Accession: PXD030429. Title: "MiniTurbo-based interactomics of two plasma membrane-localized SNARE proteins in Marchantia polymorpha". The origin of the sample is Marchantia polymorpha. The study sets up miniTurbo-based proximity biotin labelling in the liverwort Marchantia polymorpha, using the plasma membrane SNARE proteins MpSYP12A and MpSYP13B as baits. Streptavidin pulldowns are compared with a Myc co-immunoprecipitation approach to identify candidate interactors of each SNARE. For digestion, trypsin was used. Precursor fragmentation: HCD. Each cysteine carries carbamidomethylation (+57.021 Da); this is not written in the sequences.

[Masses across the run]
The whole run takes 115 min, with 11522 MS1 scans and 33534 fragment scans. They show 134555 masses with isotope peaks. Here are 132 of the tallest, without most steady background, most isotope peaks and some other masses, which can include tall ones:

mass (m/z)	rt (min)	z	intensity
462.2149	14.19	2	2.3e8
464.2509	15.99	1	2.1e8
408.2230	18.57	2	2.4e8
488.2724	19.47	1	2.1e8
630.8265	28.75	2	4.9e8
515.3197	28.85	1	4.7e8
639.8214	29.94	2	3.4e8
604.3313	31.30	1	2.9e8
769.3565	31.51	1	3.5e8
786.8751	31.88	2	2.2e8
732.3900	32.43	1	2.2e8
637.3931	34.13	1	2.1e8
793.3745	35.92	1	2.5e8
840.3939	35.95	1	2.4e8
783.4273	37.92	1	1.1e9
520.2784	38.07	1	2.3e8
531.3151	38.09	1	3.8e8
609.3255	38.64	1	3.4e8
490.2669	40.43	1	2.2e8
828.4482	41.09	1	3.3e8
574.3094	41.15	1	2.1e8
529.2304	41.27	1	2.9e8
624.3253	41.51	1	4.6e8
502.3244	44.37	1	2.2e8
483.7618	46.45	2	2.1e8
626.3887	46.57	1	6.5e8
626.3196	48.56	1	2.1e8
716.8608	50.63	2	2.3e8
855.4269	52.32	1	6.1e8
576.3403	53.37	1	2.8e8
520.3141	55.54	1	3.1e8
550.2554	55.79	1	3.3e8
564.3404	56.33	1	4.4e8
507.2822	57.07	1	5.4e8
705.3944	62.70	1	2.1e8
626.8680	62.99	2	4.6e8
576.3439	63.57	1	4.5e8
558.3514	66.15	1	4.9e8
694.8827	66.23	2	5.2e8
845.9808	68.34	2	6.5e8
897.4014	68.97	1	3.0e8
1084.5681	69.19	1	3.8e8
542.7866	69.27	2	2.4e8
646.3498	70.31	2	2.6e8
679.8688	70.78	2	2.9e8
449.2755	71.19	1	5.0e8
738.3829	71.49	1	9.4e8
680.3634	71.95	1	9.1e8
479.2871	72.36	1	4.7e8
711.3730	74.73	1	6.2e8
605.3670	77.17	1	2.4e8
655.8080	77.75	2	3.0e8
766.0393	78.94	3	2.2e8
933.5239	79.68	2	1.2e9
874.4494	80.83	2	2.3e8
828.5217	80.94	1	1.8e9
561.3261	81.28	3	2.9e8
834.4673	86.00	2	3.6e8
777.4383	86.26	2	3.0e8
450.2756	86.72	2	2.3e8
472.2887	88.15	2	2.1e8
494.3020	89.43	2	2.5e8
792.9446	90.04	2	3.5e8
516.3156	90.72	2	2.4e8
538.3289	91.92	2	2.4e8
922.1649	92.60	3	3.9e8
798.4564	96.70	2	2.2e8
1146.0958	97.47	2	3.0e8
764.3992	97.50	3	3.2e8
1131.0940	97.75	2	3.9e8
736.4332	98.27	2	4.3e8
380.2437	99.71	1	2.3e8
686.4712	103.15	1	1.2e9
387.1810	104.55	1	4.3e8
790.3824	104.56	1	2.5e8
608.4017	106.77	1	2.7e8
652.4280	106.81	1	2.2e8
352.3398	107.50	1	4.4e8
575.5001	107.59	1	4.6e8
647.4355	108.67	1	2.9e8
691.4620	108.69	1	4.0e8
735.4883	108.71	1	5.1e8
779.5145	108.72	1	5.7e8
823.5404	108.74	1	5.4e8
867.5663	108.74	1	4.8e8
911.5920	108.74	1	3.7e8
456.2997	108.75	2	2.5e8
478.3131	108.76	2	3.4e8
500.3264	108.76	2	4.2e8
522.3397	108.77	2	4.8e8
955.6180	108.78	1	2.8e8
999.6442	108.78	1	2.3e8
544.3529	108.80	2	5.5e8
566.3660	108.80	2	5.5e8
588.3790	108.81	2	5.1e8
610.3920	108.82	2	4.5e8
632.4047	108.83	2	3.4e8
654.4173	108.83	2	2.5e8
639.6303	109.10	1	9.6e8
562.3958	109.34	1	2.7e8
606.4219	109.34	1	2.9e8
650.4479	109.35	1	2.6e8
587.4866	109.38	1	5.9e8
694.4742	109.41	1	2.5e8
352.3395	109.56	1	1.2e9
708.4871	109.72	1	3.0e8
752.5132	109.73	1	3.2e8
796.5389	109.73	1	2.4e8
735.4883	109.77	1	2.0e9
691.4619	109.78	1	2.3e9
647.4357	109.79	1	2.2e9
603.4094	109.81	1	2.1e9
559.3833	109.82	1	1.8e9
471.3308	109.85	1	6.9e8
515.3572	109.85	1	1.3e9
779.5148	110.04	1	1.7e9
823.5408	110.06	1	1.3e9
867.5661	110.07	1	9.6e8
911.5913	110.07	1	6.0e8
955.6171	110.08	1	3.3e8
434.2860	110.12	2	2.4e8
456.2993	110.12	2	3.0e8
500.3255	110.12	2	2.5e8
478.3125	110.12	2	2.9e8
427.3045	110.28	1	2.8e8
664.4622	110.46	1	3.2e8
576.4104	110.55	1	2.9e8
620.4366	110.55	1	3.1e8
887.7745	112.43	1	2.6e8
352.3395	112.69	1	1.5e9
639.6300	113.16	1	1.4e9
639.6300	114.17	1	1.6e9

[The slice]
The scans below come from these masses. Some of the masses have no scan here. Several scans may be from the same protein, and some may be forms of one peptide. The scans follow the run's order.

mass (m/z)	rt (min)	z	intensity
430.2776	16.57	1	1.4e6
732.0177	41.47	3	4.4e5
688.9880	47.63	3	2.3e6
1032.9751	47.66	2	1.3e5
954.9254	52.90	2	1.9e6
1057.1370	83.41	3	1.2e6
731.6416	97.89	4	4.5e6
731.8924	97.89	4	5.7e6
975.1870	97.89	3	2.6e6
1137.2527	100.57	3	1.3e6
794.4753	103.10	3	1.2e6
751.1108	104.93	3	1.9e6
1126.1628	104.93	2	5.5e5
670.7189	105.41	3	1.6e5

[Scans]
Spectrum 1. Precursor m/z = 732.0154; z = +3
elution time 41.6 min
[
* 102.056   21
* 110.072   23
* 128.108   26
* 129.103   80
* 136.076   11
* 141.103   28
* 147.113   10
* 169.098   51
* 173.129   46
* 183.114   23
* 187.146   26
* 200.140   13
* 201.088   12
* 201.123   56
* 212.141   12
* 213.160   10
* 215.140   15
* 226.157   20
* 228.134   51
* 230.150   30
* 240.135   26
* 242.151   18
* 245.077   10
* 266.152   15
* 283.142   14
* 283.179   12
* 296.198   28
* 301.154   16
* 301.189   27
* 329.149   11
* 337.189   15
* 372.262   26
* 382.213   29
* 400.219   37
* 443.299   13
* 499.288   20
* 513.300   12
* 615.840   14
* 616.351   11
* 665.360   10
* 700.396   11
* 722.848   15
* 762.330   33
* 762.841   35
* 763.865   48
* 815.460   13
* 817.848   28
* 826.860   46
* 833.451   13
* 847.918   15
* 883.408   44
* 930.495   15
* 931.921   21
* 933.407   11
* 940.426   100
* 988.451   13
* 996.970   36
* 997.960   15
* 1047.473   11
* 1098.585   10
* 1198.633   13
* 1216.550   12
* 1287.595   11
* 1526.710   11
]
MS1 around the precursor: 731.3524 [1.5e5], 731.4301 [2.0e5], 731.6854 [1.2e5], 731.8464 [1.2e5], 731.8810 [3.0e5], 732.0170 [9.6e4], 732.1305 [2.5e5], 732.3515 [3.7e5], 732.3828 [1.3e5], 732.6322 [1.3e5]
Match: VTINLECTNCAQNDEKRK selected as M+1
Match confidence: good
From: Large ribosomal subunit protein bL33c (rpl33, A0A2Z6DT71)
Identified fragments: 940.426: y15^2+ | 129.103: y1-H2O | 201.123: b2 | 826.860: y13^2+ | 173.129: a2 | 883.408: y14^2+ | 996.970: y16^2+ | 762.330: y12^2+ | 817.848: y13-H2O^2+ | 296.198: b3-H2O | 183.114: b2-H2O | 102.056: immonium E | 931.921: y15-NH3^2+ | 988.451: y16-NH3^2+ | 1047.473: y17^2+ | 147.113: y1

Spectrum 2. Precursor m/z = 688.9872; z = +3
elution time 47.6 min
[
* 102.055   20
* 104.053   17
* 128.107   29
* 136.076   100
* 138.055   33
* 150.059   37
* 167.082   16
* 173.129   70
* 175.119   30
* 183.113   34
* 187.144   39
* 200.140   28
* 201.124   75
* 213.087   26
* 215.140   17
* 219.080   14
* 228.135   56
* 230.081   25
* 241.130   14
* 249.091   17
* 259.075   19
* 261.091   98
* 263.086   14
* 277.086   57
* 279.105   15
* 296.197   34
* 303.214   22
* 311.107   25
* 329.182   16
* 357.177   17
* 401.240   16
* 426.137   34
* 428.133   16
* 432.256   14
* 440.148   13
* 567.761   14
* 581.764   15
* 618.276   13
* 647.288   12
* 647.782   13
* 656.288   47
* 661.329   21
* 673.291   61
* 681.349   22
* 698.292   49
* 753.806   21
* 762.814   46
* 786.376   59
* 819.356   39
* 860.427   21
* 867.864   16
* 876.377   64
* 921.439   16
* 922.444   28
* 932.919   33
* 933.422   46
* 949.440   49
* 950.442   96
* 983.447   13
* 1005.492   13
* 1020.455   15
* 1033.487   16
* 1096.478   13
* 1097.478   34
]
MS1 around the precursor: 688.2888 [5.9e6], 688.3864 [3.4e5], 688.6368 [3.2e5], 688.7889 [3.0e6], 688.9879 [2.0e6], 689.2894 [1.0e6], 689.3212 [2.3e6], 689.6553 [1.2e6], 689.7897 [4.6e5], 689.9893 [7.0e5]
Match: VTINLECTNCAQNDEKR
Match confidence: firm
From: Large ribosomal subunit protein bL33c (rpl33, A0A2Z6DT71)
Identified fragments: 201.124: b2 | 173.129: a2 | 876.377: y14^2+ | 698.292: y11^2+ | 762.814: y12^2+ | 933.422: y15^2+ iso1 | 819.356: y13^2+ | 183.113: b2-H2O | 296.197: b3-H2O | 932.919: y15^2+ | 175.119: y1 | 303.214: y2 | 860.427: y7 | 753.806: y12-H2O^2+ | 661.329: y5 | 102.055: immonium E | 357.177: internal NLE | 867.864: y14-NH3^2+ | 329.182: internal TIN | 1020.455: y8 | 432.256: y3 | 983.447: y16^2+ | 618.276: y10^2+

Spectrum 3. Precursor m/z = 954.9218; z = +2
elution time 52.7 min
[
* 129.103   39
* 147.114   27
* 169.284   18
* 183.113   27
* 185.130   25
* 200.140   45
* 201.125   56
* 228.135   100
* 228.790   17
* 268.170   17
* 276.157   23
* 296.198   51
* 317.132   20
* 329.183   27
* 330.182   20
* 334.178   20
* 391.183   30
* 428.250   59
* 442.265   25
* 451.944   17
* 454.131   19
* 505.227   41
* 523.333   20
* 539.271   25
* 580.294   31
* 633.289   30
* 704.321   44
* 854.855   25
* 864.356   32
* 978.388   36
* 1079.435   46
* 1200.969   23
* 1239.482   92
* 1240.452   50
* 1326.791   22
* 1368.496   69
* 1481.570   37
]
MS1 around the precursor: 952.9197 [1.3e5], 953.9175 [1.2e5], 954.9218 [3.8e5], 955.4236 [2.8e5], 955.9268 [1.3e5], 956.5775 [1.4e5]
Relative to scan 2, this peptide measures about 156.11 Da lighter. The peaks in common include that scan's b2. Moved by the same mass, divided by the ion's charge: scan 2's y5 to 505.227 (y4 here), y7 to 704.321 (y6 here), y8 to 864.356 (y7 here), y15^2+ to 854.855 (y14^2+ here).
Match: VTINLECTNCAQNDEK
Match confidence: firm
From: Large ribosomal subunit protein bL33c (rpl33, A0A2Z6DT71)
Identified fragments: 228.135: internal IN | 1239.482: y10 | 1368.496: y11 | 428.250: b4 | 201.125: b2 | 296.198: b3-H2O | 1079.435: y9 | 200.140: internal IN-CO | 704.321: y6 | 505.227: y4 | 129.103: y1-H2O | 978.388: y8 | 864.356: y7 | 391.183: y3 | 633.289: y5 | 147.114: y1 | 183.113: b2-H2O | 329.183: internal TIN | 442.265: internal TINL | 854.855: y14^2+ | 276.157: y2 | 523.333: b5-H2O

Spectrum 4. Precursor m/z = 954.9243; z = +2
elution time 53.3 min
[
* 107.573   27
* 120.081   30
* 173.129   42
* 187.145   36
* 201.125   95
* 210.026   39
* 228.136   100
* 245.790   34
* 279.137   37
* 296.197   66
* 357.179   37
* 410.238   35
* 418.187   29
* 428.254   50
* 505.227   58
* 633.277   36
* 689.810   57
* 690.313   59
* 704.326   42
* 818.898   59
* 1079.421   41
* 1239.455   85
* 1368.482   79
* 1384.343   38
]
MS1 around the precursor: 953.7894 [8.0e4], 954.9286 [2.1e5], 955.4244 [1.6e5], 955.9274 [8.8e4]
The same precursor as scan 3. The peaks in common include scan 3's b2, b4, y4, y5, y6, y9 and y10.
Match: VTINLECTNCAQNDEK
Match confidence: good
From: Large ribosomal subunit protein bL33c (rpl33, A0A2Z6DT71)
Identified fragments: 228.136: internal IN | 201.125: b2 | 1239.455: y10 | 296.197: b3-H2O | 505.227: y4 | 428.254: b4 | 173.129: a2 | 704.326: y6 | 1079.421: y9 | 357.179: internal NLE | 633.277: y5 | 410.238: b4-H2O

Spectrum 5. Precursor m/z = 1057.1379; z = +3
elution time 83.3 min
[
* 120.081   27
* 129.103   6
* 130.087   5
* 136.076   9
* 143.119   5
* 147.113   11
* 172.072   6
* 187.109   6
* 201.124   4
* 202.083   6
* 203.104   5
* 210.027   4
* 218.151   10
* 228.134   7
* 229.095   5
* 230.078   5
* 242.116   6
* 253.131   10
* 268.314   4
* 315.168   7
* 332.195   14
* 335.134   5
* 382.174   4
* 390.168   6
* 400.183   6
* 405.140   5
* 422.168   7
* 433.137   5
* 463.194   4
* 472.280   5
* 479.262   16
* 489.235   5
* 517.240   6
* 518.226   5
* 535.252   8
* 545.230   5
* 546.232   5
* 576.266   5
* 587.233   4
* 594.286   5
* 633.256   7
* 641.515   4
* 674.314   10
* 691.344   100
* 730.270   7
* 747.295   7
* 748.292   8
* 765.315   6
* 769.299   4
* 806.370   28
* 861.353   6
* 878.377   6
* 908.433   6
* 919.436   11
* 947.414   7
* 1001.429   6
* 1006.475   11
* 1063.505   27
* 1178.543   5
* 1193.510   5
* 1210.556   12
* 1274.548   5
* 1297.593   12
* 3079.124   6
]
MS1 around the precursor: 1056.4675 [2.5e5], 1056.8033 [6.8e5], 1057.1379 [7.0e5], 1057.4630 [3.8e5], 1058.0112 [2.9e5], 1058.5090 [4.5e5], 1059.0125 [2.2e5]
Match: IDNGYSDLSASGGGGFGNNSSFGSLDPDFNAK selected as M+2
Match confidence: good
From: Coatomer subunit delta (AXG93_3810s1120, A0A176VDM9)
Identified fragments: 691.344: y6 | 806.370: y7 | 1063.505: y10 | 120.081: immonium F | 479.262: y4 | 332.195: y3 | 1210.556: y11 | 1297.593: y12 | 919.436: y8 | 147.113: y1 | 1006.475: y9 | 218.151: y2 | 674.314: y6-NH3 | 136.076: immonium Y | 748.292: b7-NH3 | 422.168: internal NGYS | 947.414: b9-H2O | 315.168: a3 | 747.295: b7-H2O | 633.256: b6-NH3 | 861.353: b8-NH3 | 400.183: b4 | 878.377: b8 | 202.083: internal NS | 129.103: y1-H2O | 765.315: b7 | 172.072: internal NG | 546.232: b5-H2O iso1 | 545.230: b5-H2O | 130.087: y1-NH3 | 229.095: internal NN | 594.286: y5 | 335.134: internal NGY | 230.078: internal DN | 1193.510: y25-NH3^2+ | 201.124: a2 | 382.174: b4-H2O

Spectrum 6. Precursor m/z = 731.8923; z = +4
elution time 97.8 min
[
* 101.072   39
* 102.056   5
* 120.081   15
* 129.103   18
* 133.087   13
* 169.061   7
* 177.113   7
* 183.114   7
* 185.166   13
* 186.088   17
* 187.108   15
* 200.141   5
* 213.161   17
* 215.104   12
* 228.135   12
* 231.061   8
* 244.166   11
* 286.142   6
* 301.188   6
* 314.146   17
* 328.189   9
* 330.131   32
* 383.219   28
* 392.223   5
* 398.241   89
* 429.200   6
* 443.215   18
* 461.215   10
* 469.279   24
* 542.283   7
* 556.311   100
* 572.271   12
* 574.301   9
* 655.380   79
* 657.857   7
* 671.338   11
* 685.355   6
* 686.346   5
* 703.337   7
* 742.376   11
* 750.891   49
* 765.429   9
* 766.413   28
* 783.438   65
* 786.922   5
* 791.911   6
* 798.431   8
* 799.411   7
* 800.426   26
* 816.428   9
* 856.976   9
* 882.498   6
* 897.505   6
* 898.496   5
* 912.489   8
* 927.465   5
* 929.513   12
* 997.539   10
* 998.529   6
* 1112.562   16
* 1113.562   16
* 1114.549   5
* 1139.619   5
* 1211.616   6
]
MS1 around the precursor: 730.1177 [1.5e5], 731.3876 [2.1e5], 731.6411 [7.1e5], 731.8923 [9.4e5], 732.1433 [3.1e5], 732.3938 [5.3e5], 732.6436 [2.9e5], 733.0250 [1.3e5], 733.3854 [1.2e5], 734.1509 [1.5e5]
Match: ANQFLELLKQEGEVIVDDVQVSAPGPK selected as M+1
Match confidence: firm
From: Coatomer subunit delta (AXG93_3810s1120, A0A176VDM9)
Identified fragments: 556.311: y6 | 398.241: y4 | 655.380: y7 | 783.438: y8 | 750.891: b13^2+ | 101.072: immonium Q | 330.131: internal VDD | 383.219: y8-H2O^2+ | 766.413: y8-NH3 | 800.426: b14^2+ | 469.279: y5 | 443.215: internal IVDD | 129.103: y1-H2O | 213.161: internal VI | 186.088: b2 | 314.146: b3 | 1113.562: y11 iso1 | 1112.562: y11 | 120.081: immonium F | 187.108: internal VS | 185.166: internal VI-CO | 228.135: internal VQ | 929.513: b8 | 215.104: internal VD | 742.376: b13-NH3^2+ | 244.166: y2 | 997.539: y10 | 461.215: b4 | 328.189: y7^2+ | 765.429: y8-H2O | 816.428: b7 | 574.301: b5 | 912.489: b8-NH3 | 231.061: internal DD | 169.061: b2-NH3 | 703.337: b6 | 657.857: b11^2+ | 301.188: y3 | 791.911: b14-NH3^2+ | 897.505: b16-H2O^2+ | 286.142: internal GEV | 429.200: internal VDDV | 392.223: y8^2+ | 102.056: immonium E | 200.141: internal VQ-CO

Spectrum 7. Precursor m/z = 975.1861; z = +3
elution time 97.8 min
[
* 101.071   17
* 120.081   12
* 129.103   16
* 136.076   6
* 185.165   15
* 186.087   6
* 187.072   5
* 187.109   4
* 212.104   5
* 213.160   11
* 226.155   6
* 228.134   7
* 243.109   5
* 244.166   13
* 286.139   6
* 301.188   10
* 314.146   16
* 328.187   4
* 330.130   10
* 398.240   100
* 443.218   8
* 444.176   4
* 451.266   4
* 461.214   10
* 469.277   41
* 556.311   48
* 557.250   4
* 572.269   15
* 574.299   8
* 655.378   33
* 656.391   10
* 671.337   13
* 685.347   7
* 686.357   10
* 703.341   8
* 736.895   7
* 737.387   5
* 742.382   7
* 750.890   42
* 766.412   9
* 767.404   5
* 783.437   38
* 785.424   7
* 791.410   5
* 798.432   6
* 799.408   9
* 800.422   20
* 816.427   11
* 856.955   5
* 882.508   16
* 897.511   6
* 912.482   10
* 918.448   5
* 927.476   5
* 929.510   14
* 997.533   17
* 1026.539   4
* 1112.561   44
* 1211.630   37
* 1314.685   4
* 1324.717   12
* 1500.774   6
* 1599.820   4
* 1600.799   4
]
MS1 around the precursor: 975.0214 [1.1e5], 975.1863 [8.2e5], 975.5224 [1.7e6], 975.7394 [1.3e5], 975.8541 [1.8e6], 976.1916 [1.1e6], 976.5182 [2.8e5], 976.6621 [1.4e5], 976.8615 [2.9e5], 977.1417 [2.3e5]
Match: ANQFLELLKQEGEVIVDDVQVSAPGPK
Match confidence: firm
From: Coatomer subunit delta (AXG93_3810s1120, A0A176VDM9)
Identified fragments: 398.240: y4 | 556.311: y6 | 1112.561: y11 | 750.890: b13^2+ | 469.277: y5 | 783.437: y8 | 1211.630: y12 | 655.378: y7 | 800.422: b14^2+ | 101.071: immonium Q | 997.533: y10 | 882.508: y9 | 314.146: b3 | 129.103: y1-H2O | 185.165: internal VI-CO | 929.510: b8 | 244.166: y2 | 1324.717: y13 | 120.081: immonium F | 213.160: internal VI | 816.427: b7 | 330.130: internal VDD | 301.188: y3 | 461.214: b4 | 912.482: b8-NH3 | 766.412: y8-NH3 | 703.341: b6 | 574.299: b5 | 228.134: internal VQ | 742.382: b13-NH3^2+ | 286.139: internal GEV | 186.087: b2 | 226.155: y2-H2O | 1500.774: b13 | 243.109: internal NQ | 187.072: internal EG | 328.187: internal IVD | 187.109: internal VS | 444.176: internal QEGE

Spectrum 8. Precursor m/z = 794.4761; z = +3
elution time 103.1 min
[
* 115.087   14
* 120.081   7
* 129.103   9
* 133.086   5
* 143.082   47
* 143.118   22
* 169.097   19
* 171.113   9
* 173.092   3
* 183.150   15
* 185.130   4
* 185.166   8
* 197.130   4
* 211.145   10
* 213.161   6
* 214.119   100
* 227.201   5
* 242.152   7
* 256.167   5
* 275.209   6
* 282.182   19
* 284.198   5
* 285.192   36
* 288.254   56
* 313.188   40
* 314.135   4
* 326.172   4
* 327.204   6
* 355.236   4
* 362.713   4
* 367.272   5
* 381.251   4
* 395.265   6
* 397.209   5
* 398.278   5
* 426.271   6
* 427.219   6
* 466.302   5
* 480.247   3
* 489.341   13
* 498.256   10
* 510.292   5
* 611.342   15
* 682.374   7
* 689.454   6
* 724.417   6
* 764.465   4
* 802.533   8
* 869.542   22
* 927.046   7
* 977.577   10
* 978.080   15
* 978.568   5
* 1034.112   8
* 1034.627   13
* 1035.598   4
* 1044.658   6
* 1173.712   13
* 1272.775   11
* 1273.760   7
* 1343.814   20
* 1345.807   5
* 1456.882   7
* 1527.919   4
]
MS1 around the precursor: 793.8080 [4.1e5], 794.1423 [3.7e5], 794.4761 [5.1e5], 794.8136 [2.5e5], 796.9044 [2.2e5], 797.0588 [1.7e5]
Match: AAAVITDPIAIAVEEILTVTIKK selected as M+2
Match confidence: firm
From: Coatomer subunit delta (AXG93_3810s1120, A0A176VDM9)
Identified fragments: 214.119: b3 | 143.082: b2 | 313.188: b4 | 285.192: a4 | 869.542: y16^2+ | 143.118: internal AV-CO | 1343.814: y12 | 282.182: internal PIA | 978.080: y18^2+ iso1 | 183.150: internal PI-CO | 115.087: a2 | 489.341: y4 | 1173.712: y10 | 1272.775: y11 | 211.145: internal PI | 977.577: y18^2+ | 171.113: internal AV | 129.103: y1-H2O | 1034.112: y19^2+ | 185.166: internal VI-CO | 802.533: y7 | 927.046: y17^2+ | 242.152: internal AAV | 1456.882: y13 | 395.265: internal PIAI | 275.209: y2 | 689.454: y6 | 426.271: b5 | 213.161: internal VI | 427.219: internal ITDP | 1044.658: y9 | 397.209: internal DPIA | 284.198: internal AVI | 398.278: a5 | 466.302: internal PIAIA | 256.167: internal AIA | 326.172: internal DPI | 314.135: internal TDP | 355.236: internal AAVI | 764.465: y14^2+ | 1527.919: y14 | 185.130: internal IA

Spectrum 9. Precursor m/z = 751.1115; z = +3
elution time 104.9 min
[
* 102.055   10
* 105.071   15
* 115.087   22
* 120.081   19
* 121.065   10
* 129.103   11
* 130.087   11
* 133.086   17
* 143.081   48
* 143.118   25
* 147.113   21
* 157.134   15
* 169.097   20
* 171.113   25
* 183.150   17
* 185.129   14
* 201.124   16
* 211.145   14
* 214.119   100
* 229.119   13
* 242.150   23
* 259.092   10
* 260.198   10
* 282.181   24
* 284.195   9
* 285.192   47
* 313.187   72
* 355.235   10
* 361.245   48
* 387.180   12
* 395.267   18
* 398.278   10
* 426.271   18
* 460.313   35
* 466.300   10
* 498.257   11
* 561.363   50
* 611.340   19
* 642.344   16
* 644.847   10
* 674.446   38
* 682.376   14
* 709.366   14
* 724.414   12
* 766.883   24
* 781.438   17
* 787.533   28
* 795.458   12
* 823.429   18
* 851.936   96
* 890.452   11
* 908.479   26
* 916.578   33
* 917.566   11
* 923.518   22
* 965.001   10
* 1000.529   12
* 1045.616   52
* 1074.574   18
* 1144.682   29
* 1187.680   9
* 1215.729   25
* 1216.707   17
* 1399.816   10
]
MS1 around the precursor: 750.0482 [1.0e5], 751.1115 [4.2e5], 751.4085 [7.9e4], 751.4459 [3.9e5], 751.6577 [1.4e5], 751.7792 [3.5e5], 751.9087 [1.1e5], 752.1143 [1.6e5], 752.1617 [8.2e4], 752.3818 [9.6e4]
Match: AAAVITDPIAIAVEEILTVTIK
Match confidence: firm
From: Coatomer subunit delta (AXG93_3810s1120, A0A176VDM9)
Identified fragments: 214.119: b3 | 313.187: b4 | 1045.616: y9 | 561.363: y5 | 143.081: b2 | 361.245: y3 | 285.192: a4 | 674.446: y6 | 460.313: y4 | 916.578: y8 | 1144.682: y10 | 787.533: y7 | 143.118: internal AV-CO | 171.113: internal AV | 1215.729: y11 | 282.181: internal PIA | 242.150: internal AAV | 115.087: a2 | 923.518: b10 | 147.113: y1 | 426.271: b5 | 395.267: internal PIAI | 183.150: internal PI-CO | 642.344: b7 | 201.124: internal TV | 157.134: internal IA-CO | 185.129: internal IA | 211.145: internal PI | 229.119: internal VE | 130.087: y1-NH3 | 129.103: y1-H2O | 102.055: immonium E | 466.300: internal PIAIA | 260.198: y2 | 259.092: internal EE | 398.278: a5 | 355.235: internal AAVI | 284.195: internal AVI

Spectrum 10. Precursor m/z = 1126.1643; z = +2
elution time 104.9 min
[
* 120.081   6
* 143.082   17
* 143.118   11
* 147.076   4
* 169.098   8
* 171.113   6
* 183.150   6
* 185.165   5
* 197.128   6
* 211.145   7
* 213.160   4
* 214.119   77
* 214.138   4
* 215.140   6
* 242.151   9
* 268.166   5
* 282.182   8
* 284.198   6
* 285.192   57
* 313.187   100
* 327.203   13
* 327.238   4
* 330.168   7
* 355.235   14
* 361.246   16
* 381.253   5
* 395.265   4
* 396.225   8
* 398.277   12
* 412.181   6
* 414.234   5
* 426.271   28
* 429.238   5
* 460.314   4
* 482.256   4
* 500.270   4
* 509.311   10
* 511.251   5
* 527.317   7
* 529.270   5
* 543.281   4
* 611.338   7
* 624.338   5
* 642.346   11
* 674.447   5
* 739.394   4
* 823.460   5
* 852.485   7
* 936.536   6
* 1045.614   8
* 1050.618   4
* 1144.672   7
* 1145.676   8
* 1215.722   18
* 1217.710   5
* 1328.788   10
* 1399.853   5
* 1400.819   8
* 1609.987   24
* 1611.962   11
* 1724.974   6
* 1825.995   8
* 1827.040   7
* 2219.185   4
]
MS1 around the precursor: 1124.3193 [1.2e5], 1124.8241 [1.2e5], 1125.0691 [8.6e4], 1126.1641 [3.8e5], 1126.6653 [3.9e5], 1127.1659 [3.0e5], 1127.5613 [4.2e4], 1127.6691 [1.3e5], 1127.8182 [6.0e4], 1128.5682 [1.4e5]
The same neutral mass as scan 9, in a different charge state and at about the same time. Shared peaks include that scan's b5, b7, y3, y4, y6, y9, y10 and y11.
Match: AAAVITDPIAIAVEEILTVTIK
Match confidence: firm
From: Coatomer subunit delta (AXG93_3810s1120, A0A176VDM9)
Identified fragments: 313.187: b4 | 214.119: b3 | 285.192: a4 | 426.271: b5 | 1609.987: y15 | 1215.722: y11 | 143.082: b2 | 361.246: y3 | 355.235: internal AAVI | 398.277: a5 | 143.118: internal AV-CO | 642.346: b7 | 1328.788: y12 | 509.311: b6-H2O | 242.151: internal AAV | 1145.676: y10 iso1 | 1045.614: y9 | 282.182: internal PIA | 1144.672: y10 | 527.317: b6 | 211.145: internal PI | 330.168: internal ITD | 852.485: b9 | 284.198: internal AVI | 197.128: internal IT-H2O | 183.150: internal PI-CO | 215.140: internal IT | 171.113: internal AV | 185.165: internal VI-CO | 624.338: b7-H2O | 429.238: internal VITD | 1399.853: y13 | 674.447: y6 | 213.160: internal VI | 739.394: b8 | 460.314: y4 | 395.265: internal PIAI

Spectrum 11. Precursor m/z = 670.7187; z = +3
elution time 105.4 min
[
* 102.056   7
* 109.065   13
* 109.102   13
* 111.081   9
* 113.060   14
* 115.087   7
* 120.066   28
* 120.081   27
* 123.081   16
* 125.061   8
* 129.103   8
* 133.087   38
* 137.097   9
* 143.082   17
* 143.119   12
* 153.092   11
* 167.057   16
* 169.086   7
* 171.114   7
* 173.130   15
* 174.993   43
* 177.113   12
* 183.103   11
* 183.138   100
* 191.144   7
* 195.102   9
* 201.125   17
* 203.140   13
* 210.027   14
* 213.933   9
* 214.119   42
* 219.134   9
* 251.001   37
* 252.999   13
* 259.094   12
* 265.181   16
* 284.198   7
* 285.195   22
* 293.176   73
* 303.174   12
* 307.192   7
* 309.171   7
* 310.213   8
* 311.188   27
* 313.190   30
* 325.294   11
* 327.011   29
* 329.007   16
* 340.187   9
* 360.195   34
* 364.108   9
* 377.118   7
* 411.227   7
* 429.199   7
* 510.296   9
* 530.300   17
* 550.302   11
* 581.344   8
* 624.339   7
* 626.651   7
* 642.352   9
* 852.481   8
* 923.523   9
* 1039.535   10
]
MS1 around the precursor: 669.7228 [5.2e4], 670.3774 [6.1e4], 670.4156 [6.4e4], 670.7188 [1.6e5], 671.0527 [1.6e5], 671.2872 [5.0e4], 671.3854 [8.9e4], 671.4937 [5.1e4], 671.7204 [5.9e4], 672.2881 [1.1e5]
Against scan 9, this peptide measures about 241.18 Da lighter. The peaks in common include scan 9's b2, b3, b4, b7 and b10. Shifted by that mass: that scan's y3 to 120.066 (y1 here), y4 to 219.134 (y2 here).
Match: AAAVITDPIAIAVEEILTVT
Match confidence: good
From: Coatomer subunit delta (AXG93_3810s1120, A0A176VDM9)
Identified fragments: 214.119: b3 | 313.190: b4 | 120.066: y1 | 285.195: a4 | 201.125: y2-H2O | 143.082: b2 | 642.352: b7 | 219.134: y2 | 923.523: b10 | 852.481: b9 | 115.087: a2 | 102.056: y1-H2O | 624.339: b7-H2O

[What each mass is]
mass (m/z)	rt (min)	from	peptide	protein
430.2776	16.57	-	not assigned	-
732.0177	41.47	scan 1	VTINLECTNCAQNDEKRK selected as M+1	rpl33
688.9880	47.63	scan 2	VTINLECTNCAQNDEKR	rpl33
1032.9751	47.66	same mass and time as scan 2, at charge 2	VTINLECTNCAQNDEKR	rpl33
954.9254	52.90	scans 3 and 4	VTINLECTNCAQNDEK	rpl33
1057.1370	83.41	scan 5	IDNGYSDLSASGGGGFGNNSSFGSLDPDFNAK selected as M+2	Coatomer subunit delta (A0A176VDM9)
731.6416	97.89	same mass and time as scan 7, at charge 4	ANQFLELLKQEGEVIVDDVQVSAPGPK	Coatomer subunit delta (A0A176VDM9)
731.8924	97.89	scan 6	ANQFLELLKQEGEVIVDDVQVSAPGPK selected as M+1	Coatomer subunit delta (A0A176VDM9)
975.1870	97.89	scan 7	ANQFLELLKQEGEVIVDDVQVSAPGPK	Coatomer subunit delta (A0A176VDM9)
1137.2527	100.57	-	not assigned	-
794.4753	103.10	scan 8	AAAVITDPIAIAVEEILTVTIKK selected as M+2	Coatomer subunit delta (A0A176VDM9)
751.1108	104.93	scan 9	AAAVITDPIAIAVEEILTVTIK	Coatomer subunit delta (A0A176VDM9)
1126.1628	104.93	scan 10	AAAVITDPIAIAVEEILTVTIK	Coatomer subunit delta (A0A176VDM9)
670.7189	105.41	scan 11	AAAVITDPIAIAVEEILTVT	Coatomer subunit delta (A0A176VDM9)

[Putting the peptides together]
- Scans 1, 2, 3 and 4: 3 peptides of Large ribosomal subunit protein bL33c (rpl33, A0A2Z6DT71). These scans cover residues 9-26 of its 65 residues.
- Scans 5, 6, 7, 8, 9, 10 and 11: 5 peptides of Coatomer subunit delta (AXG93_3810s1120, A0A176VDM9). These scans cover residues 323-354 and 379-428 of its 665 residues.